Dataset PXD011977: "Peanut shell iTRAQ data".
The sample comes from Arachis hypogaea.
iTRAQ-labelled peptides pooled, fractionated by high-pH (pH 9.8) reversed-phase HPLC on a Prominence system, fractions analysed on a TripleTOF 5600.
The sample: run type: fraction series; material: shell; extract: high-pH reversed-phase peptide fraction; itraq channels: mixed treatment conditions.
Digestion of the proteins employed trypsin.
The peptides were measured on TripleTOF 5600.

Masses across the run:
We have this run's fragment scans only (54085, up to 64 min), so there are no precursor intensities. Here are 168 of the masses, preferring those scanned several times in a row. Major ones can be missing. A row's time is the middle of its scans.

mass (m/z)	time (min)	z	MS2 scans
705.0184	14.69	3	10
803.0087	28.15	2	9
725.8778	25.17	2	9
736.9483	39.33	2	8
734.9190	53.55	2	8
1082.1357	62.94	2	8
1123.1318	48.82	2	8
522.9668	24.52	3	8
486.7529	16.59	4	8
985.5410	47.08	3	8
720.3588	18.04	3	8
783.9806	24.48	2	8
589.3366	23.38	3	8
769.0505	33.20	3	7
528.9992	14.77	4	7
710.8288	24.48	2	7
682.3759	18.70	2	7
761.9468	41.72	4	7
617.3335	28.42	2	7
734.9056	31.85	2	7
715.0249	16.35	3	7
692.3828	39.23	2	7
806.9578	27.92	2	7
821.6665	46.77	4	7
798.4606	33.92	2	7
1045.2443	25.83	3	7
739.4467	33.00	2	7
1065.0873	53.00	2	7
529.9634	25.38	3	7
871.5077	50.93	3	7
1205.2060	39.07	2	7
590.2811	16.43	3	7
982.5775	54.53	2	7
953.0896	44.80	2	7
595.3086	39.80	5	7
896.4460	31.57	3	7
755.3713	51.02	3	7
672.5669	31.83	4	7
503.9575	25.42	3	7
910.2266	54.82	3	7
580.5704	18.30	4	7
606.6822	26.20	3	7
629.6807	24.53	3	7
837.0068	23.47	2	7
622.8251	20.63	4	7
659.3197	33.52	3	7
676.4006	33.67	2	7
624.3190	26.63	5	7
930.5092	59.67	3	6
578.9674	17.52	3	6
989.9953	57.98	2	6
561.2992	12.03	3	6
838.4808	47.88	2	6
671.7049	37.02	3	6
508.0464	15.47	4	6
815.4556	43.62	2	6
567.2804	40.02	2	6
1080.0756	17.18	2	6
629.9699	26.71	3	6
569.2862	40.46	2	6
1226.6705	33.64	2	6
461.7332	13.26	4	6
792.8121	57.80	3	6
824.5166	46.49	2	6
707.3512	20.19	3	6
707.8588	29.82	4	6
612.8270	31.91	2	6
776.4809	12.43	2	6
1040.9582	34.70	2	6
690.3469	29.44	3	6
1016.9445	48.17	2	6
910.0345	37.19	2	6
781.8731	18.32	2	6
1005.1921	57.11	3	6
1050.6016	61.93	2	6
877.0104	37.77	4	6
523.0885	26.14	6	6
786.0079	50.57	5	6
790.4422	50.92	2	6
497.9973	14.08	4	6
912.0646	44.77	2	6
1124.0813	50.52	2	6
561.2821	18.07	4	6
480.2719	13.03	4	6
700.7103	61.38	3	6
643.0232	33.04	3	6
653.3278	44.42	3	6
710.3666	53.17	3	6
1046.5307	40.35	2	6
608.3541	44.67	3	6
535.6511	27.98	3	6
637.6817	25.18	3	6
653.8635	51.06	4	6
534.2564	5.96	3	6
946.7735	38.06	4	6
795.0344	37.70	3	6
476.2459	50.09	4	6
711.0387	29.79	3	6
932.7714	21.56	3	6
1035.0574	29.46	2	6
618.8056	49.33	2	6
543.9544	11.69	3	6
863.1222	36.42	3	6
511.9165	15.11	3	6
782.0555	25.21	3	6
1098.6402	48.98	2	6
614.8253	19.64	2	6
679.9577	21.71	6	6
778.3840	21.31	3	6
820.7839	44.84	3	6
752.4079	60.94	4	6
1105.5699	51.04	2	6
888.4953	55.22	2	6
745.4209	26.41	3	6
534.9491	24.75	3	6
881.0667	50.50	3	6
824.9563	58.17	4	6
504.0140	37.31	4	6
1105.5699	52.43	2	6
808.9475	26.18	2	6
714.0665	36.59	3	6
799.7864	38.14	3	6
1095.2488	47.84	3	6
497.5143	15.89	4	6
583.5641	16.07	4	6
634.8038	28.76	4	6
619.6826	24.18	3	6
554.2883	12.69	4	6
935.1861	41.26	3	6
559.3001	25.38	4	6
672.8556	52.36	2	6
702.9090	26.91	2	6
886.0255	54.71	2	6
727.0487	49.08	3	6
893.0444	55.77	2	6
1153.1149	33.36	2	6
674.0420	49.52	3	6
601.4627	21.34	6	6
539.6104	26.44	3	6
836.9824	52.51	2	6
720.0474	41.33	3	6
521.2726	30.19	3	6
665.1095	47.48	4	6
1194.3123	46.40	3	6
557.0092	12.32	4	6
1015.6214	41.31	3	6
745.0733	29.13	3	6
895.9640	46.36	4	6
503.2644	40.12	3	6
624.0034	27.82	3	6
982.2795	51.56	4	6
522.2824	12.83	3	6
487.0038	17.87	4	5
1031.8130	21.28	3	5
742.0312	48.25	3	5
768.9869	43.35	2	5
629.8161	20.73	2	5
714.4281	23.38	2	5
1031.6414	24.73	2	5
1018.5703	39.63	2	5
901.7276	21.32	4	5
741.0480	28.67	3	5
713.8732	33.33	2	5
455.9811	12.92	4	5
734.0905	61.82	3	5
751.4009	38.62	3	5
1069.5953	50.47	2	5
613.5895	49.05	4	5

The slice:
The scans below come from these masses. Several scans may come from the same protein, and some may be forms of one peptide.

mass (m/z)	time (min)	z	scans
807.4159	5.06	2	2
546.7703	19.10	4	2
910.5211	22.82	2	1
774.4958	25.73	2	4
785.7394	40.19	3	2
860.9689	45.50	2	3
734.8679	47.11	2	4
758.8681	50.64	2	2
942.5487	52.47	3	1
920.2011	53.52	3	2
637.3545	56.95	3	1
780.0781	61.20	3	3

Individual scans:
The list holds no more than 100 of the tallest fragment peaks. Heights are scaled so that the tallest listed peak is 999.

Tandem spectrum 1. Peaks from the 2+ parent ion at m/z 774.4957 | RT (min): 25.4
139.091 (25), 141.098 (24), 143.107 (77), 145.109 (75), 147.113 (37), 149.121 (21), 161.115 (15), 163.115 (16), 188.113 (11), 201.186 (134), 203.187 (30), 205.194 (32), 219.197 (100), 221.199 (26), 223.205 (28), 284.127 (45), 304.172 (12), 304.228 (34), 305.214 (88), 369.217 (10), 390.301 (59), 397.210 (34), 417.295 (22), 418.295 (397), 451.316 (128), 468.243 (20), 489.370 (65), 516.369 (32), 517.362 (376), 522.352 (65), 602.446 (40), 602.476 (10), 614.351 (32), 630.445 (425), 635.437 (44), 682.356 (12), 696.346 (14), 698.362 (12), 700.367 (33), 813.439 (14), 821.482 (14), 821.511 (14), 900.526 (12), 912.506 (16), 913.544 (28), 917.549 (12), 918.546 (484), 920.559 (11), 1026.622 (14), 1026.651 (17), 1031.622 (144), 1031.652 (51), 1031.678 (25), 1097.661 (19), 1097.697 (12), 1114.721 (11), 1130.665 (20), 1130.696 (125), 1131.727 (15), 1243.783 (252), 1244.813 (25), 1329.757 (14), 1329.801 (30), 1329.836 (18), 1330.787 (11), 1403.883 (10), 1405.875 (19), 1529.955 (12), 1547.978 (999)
Fragment assignments: y1 = 451.316, y2 = 522.352, y3 = 635.437, y5 = 821.511, y6 = 918.546, y7 = 1031.652, y8 = 1130.696, b1 = 418.295, b2 = 517.362, b3 = 630.445, b7 = 1026.651, b8 = 1097.697, a1 = 390.301, a2 = 489.370, a3 = 602.446, int(LPGE) = 397.210, int(PGELA) = 468.243
Peptide call: (itraq8)-LVLPGELAK(itraq8) [almost certain]

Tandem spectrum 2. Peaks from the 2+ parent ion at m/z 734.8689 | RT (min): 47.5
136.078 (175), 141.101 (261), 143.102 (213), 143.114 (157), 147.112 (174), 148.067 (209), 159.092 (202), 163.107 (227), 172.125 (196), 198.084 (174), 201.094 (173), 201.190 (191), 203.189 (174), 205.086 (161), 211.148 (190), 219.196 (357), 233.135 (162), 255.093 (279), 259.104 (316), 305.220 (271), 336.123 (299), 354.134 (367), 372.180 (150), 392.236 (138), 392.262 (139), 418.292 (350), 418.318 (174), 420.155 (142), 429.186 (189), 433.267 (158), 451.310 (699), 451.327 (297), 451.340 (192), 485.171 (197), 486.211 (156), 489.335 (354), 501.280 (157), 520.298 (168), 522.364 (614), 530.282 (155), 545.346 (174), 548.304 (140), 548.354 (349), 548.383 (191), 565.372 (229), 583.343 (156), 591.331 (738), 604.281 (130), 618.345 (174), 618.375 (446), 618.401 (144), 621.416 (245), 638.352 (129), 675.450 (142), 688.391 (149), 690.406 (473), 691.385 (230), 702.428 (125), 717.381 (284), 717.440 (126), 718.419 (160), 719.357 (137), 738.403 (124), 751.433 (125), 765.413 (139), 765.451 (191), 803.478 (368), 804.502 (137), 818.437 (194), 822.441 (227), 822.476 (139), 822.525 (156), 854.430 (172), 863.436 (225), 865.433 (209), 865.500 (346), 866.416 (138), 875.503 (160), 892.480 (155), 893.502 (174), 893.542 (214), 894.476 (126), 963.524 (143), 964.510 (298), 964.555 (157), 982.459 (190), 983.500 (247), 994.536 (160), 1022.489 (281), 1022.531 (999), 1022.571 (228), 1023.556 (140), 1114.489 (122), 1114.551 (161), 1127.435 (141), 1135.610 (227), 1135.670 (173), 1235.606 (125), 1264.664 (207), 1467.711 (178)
Fragment assignments: y2 = 205.086, b1 = 418.292, b2 = 489.335, b3 = 618.375, b4 = 765.451, b5 = 822.476, b6 = 893.502, b7 = 1022.531, b8 = 1135.610, b9 = 1264.664, b6-18 = 875.503, a6 = 865.500
Peptide call: (itraq8)-LAEFGAELEGE [almost certain]

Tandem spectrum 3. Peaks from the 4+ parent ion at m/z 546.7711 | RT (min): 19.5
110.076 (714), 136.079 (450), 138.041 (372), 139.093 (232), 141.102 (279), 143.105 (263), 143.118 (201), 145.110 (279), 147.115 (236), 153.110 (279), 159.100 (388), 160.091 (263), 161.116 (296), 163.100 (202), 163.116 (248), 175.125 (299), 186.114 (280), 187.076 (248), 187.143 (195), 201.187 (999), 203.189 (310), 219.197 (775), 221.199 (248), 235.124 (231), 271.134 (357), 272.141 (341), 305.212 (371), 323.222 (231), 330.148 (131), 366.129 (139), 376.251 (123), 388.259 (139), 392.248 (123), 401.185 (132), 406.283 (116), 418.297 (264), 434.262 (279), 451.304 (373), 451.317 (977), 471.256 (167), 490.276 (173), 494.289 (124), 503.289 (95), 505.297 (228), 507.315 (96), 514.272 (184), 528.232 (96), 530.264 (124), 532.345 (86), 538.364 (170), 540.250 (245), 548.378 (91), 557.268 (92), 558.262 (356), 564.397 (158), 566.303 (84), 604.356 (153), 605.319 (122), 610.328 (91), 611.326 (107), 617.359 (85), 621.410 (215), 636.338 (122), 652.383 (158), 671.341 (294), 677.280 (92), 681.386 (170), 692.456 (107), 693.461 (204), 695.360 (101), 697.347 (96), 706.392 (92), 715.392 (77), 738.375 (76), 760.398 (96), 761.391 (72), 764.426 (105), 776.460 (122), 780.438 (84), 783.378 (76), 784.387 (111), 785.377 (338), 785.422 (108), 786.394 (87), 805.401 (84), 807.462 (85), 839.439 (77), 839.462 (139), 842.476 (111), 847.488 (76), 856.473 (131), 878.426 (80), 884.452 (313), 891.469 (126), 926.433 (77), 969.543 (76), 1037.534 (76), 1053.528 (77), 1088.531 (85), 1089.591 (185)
Fragment assignments: none made
Peptide call: unidentified

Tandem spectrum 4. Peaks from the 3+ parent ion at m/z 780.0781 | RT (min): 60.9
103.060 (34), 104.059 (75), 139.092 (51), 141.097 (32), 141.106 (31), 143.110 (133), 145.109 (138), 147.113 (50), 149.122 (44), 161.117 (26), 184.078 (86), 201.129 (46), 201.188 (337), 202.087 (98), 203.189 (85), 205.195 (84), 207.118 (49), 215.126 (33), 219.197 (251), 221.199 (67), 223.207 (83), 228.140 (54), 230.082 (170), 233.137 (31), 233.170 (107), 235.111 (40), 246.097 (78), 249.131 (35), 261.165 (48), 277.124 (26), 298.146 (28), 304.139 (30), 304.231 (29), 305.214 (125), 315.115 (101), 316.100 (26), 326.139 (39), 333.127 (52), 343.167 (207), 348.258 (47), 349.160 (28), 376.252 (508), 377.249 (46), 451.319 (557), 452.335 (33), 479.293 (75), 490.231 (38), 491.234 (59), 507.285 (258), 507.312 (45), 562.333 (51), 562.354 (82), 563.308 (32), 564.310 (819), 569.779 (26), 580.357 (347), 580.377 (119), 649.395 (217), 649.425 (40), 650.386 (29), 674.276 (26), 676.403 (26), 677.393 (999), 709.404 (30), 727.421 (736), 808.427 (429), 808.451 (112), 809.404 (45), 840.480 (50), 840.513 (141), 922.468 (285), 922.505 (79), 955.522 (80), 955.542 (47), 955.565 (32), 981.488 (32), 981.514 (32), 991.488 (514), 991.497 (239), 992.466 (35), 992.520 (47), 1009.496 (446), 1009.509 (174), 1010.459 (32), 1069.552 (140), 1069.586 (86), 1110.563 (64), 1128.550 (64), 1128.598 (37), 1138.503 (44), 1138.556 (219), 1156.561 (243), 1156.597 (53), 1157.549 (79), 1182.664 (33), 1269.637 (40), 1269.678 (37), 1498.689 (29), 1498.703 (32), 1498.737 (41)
Fragment assignments: y1 = 451.319, y2 = 580.357, y3 = 727.421, y4 = 840.513, y5 = 955.542, y6 = 1069.586, y7 = 1182.664, b1 = 376.252, b2 = 507.285, b3 = 564.310, b4 = 677.393, b5 = 808.427, b6 = 922.468, b7 = 1009.509, b8 = 1156.597, b9 = 1269.678, b11 = 1498.737, y2-18 = 562.354, b7-18 = 991.497, b7-17 = 992.466, b8-18 = 1138.556, a1 = 348.258, a2 = 479.293, a4 = 649.395, a7 = 981.514, int(FIND) = 490.231, cleaved tag = 305.214
Peptide call: (itraq8)-AMGIMNSFINDIFEK(itraq8) [almost certain]

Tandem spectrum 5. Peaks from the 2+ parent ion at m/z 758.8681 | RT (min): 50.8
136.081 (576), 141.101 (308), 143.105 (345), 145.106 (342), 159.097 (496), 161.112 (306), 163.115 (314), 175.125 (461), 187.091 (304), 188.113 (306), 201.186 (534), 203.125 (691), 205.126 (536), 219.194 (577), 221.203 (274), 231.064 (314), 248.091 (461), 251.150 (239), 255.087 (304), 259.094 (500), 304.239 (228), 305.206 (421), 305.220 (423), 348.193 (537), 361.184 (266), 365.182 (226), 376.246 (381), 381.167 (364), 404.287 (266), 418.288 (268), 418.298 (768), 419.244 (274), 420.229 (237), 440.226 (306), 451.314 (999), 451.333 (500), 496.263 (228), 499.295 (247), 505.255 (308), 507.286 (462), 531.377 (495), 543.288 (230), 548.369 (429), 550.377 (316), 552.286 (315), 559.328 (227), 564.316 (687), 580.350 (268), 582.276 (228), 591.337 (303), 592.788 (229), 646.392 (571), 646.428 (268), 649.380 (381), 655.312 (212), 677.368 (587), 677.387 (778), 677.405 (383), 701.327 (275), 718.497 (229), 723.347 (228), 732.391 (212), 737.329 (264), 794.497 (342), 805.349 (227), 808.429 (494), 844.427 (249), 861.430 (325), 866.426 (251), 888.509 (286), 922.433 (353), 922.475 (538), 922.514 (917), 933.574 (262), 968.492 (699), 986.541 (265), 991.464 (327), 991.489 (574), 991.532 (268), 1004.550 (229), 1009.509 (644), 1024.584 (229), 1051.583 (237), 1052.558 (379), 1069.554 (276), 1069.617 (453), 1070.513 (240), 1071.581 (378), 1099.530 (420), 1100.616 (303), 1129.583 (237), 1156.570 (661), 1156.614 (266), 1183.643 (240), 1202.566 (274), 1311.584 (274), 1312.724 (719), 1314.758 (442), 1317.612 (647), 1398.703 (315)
Against scan 4, the neutral mass is about 821.49 Da lighter. Recurring here: scan 4's b1, b2, b3, b4, b5, b6 and b7. Moved by the same mass: that scan's y6 to 248.091 (y2 here).
Fragment assignments: y2 = 248.091, b1 = 376.246, b2 = 507.286, b3 = 564.316, b4 = 677.387, b5 = 808.429, b6 = 922.475, b7 = 1009.509, b8 = 1156.570, y2-17 = 231.064, b7-18 = 991.489
Peptide call: (itraq8)-AMGIMNSFIND [almost certain]

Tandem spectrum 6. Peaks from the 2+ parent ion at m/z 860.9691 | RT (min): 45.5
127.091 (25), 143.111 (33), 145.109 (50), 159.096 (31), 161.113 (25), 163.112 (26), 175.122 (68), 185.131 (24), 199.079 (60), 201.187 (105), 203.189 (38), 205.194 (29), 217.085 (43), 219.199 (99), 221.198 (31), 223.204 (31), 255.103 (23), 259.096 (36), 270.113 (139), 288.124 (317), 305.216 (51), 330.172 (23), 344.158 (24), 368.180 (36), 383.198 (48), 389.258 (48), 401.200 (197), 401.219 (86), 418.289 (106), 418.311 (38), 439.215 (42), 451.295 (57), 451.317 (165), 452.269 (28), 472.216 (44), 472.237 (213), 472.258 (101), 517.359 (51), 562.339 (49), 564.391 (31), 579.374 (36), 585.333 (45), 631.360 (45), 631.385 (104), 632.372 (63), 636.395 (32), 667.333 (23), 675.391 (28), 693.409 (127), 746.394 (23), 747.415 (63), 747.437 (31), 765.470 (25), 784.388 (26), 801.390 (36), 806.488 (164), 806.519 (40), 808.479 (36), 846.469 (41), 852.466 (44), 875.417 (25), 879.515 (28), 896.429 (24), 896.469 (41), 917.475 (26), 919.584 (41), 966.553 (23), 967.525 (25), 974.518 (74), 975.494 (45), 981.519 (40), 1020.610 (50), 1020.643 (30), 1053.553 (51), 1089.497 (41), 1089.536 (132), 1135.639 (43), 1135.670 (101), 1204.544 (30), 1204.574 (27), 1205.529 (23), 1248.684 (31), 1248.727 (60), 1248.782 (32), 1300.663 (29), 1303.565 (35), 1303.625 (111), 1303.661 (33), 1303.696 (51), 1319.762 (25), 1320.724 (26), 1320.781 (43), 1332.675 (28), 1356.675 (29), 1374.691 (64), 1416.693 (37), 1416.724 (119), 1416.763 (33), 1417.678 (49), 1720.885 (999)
Fragment assignments: y3 = 389.258, y5 = 631.385, y6 = 746.394, y8 = 974.518, y9 = 1089.536, y10 = 1204.574, y11 = 1303.625, b1 = 418.289, b2 = 517.359, b4 = 747.415, b5 = 846.469, b9 = 1332.675, parent-17^2 = 852.466
Peptide call: (itraq8)-LVDDVEDLETLR [highly likely]

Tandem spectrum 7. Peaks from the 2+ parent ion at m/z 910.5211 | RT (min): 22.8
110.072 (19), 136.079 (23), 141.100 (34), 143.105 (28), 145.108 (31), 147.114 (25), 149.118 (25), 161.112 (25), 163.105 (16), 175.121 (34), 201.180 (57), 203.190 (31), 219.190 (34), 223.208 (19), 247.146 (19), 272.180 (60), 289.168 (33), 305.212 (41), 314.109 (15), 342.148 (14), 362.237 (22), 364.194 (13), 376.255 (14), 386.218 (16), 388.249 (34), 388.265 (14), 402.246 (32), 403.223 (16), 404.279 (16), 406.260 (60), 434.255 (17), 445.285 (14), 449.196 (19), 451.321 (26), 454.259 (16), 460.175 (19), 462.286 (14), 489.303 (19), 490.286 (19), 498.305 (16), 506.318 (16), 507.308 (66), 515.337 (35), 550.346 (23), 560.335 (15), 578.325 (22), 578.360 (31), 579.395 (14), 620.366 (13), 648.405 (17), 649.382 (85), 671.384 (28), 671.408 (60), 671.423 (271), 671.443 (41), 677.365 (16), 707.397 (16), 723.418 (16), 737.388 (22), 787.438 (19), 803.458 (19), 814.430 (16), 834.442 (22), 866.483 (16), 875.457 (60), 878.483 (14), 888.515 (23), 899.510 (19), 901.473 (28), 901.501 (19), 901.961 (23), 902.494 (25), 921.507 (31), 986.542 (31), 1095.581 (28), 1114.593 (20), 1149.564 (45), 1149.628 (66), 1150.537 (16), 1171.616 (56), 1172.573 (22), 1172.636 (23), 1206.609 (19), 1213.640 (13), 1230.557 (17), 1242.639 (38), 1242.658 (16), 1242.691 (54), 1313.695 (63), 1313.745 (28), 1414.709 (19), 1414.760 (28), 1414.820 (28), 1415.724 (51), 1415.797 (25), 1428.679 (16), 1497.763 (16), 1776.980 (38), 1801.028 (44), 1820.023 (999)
Fragment assignments: y1 = 175.121, y4 = 402.246, y5 = 515.337, y7 = 671.423, y13 = 1242.691, y14 = 1313.695, y15 = 1414.760, b1 = 406.260, b2 = 507.308, b4 = 649.382, b7 = 921.507, b9 = 1149.628, b10 = 1206.609, y5-17 = 498.305, b2-18 = 489.303, b3-18 = 560.335, a3 = 550.346, parent-18^2 = 901.501, parent = 1820.023, cleaved tag = 305.212
Peptide call: (itraq8)-TTAAGQSLDGVLIGGR [almost certain]

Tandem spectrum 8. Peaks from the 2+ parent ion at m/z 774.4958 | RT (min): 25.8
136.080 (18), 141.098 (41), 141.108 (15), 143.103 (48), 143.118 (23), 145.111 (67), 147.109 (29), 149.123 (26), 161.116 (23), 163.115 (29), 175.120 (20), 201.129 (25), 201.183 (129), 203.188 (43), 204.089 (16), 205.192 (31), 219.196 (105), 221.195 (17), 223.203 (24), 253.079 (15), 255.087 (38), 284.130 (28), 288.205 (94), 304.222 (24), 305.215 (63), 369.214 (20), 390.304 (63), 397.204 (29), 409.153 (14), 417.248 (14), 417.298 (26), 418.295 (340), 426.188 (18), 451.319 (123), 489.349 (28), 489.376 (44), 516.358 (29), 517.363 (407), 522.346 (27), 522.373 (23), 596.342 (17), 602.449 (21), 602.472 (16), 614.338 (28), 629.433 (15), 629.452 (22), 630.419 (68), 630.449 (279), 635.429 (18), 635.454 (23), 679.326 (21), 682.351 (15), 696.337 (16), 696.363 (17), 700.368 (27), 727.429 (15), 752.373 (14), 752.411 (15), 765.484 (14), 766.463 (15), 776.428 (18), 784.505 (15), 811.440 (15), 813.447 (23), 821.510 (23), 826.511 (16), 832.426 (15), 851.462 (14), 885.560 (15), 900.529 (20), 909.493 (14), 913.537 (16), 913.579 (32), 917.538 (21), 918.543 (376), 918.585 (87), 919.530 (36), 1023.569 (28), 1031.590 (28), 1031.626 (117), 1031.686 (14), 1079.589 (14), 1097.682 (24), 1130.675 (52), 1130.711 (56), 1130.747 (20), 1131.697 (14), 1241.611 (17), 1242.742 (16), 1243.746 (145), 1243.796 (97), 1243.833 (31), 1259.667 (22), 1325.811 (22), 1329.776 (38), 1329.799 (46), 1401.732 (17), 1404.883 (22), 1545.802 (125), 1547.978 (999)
The same precursor as scan 1 and at about the same time. Recurring here: scan 1's b3, b8, y1, y2, y3, y5, y6 and y8.
Fragment assignments: y1 = 451.319, y2 = 522.346, y3 = 635.429, y5 = 821.510, y6 = 918.543, y7 = 1031.626, y8 = 1130.711, b1 = 418.295, b2 = 517.363, b3 = 630.449, b6 = 913.579, b8 = 1097.682, y6-18 = 900.529, a1 = 390.304, a2 = 489.376, a3 = 602.449, parent-18^2 = 765.484, int(LPGE) = 397.204
Peptide call: (itraq8)-LVLPGELAK(itraq8) [almost certain]

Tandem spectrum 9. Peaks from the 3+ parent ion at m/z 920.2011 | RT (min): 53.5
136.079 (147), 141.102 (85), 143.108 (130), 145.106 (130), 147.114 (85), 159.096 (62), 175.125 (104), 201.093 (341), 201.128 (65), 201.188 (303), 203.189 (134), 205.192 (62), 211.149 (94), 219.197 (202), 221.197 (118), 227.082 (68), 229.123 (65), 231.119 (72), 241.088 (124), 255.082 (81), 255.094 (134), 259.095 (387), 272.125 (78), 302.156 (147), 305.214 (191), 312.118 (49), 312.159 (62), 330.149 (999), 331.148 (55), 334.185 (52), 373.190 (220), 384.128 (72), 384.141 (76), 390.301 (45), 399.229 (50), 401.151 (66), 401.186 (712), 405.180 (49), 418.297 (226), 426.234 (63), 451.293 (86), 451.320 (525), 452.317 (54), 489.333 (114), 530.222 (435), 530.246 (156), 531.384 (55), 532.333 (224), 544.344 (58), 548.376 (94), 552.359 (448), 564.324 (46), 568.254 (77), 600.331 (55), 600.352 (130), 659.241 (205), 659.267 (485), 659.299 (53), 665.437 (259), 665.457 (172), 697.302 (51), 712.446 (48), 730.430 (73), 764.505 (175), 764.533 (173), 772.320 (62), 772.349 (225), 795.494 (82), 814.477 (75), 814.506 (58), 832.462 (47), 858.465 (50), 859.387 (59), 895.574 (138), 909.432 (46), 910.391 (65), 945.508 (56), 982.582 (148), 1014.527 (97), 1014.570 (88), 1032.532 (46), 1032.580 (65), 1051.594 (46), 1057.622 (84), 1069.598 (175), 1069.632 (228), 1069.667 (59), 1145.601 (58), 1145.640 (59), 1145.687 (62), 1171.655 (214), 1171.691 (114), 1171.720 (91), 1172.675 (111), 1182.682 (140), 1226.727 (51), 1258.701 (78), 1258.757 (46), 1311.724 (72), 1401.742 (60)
Fragment assignments: y5 = 600.352, y7 = 814.477, y10 = 1171.691, b1 = 418.297, b2 = 532.333, b4 = 730.430, b7 = 1032.580, b8 = 1145.640, y3-17 = 399.229, y9-17 = 1057.622, b7-18 = 1014.570, a1 = 390.301, cleaved tag = 305.214
Peptide call: (itraq8)-INPTQSSLLVTEPLFTLPSIQR [highly likely]

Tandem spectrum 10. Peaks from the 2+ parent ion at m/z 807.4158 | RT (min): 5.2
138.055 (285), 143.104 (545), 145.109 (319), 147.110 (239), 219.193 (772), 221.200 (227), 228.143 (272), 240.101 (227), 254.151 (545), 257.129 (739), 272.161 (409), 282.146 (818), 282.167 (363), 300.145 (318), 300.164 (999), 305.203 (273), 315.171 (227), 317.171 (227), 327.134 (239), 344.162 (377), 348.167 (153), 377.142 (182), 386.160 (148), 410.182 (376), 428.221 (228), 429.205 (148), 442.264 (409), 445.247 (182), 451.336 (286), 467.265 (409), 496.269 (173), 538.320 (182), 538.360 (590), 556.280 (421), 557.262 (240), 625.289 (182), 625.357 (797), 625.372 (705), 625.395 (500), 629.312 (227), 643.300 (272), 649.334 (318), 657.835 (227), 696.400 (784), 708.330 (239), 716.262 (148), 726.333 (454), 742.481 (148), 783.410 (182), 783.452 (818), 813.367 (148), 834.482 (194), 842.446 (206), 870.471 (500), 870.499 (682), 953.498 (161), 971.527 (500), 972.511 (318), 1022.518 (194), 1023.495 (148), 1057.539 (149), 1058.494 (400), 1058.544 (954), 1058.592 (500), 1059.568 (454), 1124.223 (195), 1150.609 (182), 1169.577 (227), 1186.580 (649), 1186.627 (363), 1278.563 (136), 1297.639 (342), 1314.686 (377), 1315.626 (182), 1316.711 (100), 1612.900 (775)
Fragment assignments: y2 = 538.360, y3 = 625.372, y5 = 783.452, y6 = 870.471, y7 = 971.527, y8 = 1058.544, y9 = 1186.627, y10 = 1314.686, y10^2 = 657.835, b4 = 428.221, b5 = 556.280, b6 = 643.300, y9-17 = 1169.577, y10-17 = 1297.639, y10-17^2 = 649.334, b3-18 = 282.146, b6-18 = 625.289, b7-18 = 726.333, b8-18 = 813.367, b11-18 = 1058.494, a3 = 272.161
Peptide call: (ac)-ASVQQSTSSASSK(itraq8) [almost certain]

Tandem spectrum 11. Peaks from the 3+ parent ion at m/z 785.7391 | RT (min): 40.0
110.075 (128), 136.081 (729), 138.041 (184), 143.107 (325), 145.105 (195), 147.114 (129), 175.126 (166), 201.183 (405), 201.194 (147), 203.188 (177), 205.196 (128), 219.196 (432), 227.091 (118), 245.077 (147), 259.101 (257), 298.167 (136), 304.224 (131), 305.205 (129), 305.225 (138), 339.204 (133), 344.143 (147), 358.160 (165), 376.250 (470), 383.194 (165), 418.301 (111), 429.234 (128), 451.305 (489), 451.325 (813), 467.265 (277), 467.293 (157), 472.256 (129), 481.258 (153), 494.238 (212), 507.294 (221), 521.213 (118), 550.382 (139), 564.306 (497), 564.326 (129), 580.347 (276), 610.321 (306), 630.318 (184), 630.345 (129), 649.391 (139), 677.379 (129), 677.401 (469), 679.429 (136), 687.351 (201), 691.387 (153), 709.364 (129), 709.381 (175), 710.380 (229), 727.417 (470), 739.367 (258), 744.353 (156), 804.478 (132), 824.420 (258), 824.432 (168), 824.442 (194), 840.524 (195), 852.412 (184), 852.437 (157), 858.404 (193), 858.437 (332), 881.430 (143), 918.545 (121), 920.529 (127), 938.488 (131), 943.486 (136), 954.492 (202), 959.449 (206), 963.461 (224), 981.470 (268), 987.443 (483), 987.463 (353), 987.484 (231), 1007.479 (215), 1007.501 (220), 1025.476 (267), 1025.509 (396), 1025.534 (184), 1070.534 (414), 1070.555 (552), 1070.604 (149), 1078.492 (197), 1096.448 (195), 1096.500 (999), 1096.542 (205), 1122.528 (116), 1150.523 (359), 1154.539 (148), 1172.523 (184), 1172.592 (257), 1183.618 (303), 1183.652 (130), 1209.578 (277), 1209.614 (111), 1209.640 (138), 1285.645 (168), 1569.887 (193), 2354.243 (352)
Relative to scan 4, the neutral mass is about 16.98 Da heavier. Shared peaks include scan 4's b1, b2, b3, b4, y1, y3 and y4.
Fragment assignments: y1 = 451.325, y3 = 727.417, y4 = 840.524, y6 = 1070.555, y7 = 1183.652, y9^2 = 709.381, b1 = 376.250, b2 = 507.294, b3 = 564.306, b4 = 677.401, b5 = 824.432, b6 = 938.488, b7 = 1025.509, b8 = 1172.592, b9 = 1285.645, y14-18^2 = 981.470, b7-18 = 1007.501, int(IN(deam)D) = 344.143
Peptide call: (itraq8)-AMGIM(ox)NSFIN(deam)DIFEK(itraq8) [highly likely]

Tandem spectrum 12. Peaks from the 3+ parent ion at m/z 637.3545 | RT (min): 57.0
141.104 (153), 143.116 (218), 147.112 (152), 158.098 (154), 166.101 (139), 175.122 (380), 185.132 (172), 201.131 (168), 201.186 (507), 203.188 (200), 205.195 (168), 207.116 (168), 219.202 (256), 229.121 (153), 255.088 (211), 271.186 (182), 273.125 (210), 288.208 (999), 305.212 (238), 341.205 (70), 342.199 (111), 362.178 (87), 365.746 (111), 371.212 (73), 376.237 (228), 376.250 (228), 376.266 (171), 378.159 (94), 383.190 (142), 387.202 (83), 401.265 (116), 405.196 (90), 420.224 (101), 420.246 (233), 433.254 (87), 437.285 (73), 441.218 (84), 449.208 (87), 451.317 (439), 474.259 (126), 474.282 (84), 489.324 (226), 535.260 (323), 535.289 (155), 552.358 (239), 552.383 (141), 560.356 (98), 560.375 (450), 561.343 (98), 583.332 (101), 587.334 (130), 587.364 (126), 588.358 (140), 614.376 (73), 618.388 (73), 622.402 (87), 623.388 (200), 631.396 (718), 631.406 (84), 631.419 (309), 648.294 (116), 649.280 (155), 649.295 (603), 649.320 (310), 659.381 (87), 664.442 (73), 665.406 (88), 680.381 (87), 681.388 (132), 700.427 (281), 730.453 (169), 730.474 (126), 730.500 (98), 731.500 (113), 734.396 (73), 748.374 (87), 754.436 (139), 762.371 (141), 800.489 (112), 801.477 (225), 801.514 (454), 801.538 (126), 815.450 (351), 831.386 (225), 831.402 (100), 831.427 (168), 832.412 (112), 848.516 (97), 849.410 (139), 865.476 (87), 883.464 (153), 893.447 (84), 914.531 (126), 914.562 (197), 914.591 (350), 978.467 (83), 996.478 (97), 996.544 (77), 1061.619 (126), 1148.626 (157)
Fragment assignments: y2 = 288.208, y4 = 474.259, y6 = 700.427, y7 = 815.450, y8 = 914.531, y9 = 1061.619, y10 = 1148.626, b1 = 420.246, b2 = 535.260, b3 = 649.320, b5 = 849.410, b6 = 996.478, y4-17^2 = 229.121, y6-17^2 = 342.199, b5-18 = 831.427, b5-17 = 832.412, b6-18 = 978.467, cleaved tag = 305.212
Peptide call: (itraq8)-DDNISFVDLLADLR [almost certain]

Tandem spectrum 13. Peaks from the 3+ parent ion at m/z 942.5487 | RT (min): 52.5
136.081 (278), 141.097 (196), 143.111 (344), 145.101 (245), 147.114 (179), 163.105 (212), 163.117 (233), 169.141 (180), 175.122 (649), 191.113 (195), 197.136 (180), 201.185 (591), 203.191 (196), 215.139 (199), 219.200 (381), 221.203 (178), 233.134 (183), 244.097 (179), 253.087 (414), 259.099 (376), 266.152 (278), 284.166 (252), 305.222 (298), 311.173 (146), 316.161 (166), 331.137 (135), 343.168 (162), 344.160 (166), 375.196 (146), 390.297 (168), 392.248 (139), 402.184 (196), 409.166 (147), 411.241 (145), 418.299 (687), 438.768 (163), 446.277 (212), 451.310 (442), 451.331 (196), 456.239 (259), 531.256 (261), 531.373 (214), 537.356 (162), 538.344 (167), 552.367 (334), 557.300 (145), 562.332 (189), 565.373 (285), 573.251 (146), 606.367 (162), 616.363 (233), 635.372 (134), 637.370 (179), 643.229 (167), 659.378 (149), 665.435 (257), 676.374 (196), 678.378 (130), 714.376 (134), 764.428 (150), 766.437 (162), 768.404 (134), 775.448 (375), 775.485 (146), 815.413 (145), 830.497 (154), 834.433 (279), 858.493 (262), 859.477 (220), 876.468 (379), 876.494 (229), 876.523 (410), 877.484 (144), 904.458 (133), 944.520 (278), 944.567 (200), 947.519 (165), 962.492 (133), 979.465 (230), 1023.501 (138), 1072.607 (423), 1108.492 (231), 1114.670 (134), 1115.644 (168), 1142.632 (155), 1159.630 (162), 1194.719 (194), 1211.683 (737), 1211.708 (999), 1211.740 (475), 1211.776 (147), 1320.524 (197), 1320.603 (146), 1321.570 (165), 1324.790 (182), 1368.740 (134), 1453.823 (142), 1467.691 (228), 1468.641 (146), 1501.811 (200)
Fragment assignments: y4 = 446.277, y8 = 830.497, y9 = 944.567, y11 = 1114.670, y12 = 1211.708, y12^2 = 606.367, y13 = 1324.790, y14 = 1453.823, y17^2 = 877.484, b1 = 418.299, b5 = 775.448, b6 = 876.523, b12 = 1501.811, b4-17 = 659.378, b6-18 = 858.493, b6-17 = 859.477, b9-17 = 1142.632, a1 = 390.297
Peptide call: (itraq8)-LGSNVTPVSVNELPGLNTLGISLAR [highly likely]

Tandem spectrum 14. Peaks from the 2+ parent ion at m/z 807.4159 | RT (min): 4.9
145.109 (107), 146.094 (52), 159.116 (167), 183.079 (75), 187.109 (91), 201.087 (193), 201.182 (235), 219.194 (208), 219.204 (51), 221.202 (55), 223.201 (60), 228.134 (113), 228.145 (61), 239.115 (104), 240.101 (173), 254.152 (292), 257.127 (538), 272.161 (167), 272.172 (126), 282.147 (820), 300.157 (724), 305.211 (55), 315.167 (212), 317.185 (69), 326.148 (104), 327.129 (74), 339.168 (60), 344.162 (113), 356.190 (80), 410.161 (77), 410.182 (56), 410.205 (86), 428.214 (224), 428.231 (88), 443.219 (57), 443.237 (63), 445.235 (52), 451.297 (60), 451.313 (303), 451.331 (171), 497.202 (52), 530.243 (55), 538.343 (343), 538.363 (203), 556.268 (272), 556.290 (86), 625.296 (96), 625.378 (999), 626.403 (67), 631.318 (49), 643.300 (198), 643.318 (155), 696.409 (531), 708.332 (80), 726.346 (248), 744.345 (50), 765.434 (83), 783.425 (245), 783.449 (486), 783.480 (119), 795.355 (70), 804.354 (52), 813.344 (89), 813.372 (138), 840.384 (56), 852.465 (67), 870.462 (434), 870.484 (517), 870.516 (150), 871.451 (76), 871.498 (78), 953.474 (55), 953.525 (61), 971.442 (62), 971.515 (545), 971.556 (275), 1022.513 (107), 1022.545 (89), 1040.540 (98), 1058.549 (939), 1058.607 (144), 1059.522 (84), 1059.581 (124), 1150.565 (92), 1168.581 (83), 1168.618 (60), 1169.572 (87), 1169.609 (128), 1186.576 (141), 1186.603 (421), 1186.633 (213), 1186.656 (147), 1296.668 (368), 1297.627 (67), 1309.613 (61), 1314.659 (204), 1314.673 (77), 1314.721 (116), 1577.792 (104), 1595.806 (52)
Same precursor as scan 10 and at about the same time. Recurring here: that scan's b6, y3, y5, y6, y7, y8, y9 and y10.
Fragment assignments: y1 = 451.313, y2 = 538.343, y3 = 625.378, y4 = 696.409, y5 = 783.449, y6 = 870.484, y7 = 971.515, y8 = 1058.549, y9 = 1186.633, y10 = 1314.673, b2 = 201.087, b3 = 300.157, b4 = 428.214, b5 = 556.268, b6 = 643.300, b7 = 744.345, y5-18 = 765.434, y6-18 = 852.465, y7-18 = 953.525, y8-18 = 1040.540, y9-18 = 1168.618, y9-17 = 1169.609, y10-18 = 1296.668, y10-17 = 1297.627, b2-18 = 183.079, b3-18 = 282.147, b4-18 = 410.205, b6-18 = 625.296, b7-18 = 726.346, b8-18 = 813.372, b10-18 = 971.442, a3 = 272.161, int(VQ) = 228.134, int(VQQ) = 356.190, int(SVQQ) = 443.219, cleaved tag = 305.211
Peptide call: (ac)-ASVQQSTSSASSK(itraq8) [almost certain]

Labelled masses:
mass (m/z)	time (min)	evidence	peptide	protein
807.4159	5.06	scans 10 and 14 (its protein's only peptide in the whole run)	(ac)-ASVQQSTSSASSK(itraq8)	Ubiquitin carboxyl-terminal hydrolase (A0A444WUD8) (rests on one peptide)
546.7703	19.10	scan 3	unlabelled	-
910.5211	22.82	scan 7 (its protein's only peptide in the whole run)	(itraq8)-TTAAGQSLDGVLIGGR	Sec23/Sec24 trunk domain-containing protein (A0A445AAG1) (rests on one peptide)
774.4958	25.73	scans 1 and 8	(itraq8)-LVLPGELAK(itraq8)	Histone H2B (A0A445ESG0)
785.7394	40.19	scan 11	(itraq8)-AMGIM(ox)NSFIN(deam)DIFEK(itraq8)	Histone H2B (A0A445ESG0)
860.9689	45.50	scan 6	(itraq8)-LVDDVEDLETLR	Poly [ADP-ribose] polymerase (A0A445CK95)
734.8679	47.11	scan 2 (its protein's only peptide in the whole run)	(itraq8)-LAEFGAELEGE	RRM domain-containing protein (A0A444XNT7) (rests on one peptide)
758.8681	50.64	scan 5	(itraq8)-AMGIMNSFIND	Histone H2B (A0A445ESG0)
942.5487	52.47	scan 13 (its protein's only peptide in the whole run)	(itraq8)-LGSNVTPVSVNELPGLNTLGISLAR	Germin-like protein (A0A444YKT6) (rests on one peptide)
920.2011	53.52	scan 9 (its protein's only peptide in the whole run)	(itraq8)-INPTQSSLLVTEPLFTLPSIQR	Actin-related protein 6 (A0A444WWE3) (rests on one peptide)
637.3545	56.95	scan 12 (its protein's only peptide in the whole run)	(itraq8)-DDNISFVDLLADLR	3'-5' exonuclease domain-containing protein (A0A444YW04) (rests on one peptide)
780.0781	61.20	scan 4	(itraq8)-AMGIMNSFINDIFEK(itraq8)	Histone H2B (A0A445ESG0)

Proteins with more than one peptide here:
- Scans 1, 4, 5, 8 and 11: 3 peptides of Histone H2B (Ahy_A01g003225, A0A445ESG0). These scans cover residues 79-93 and 121-129 of its 344 residues.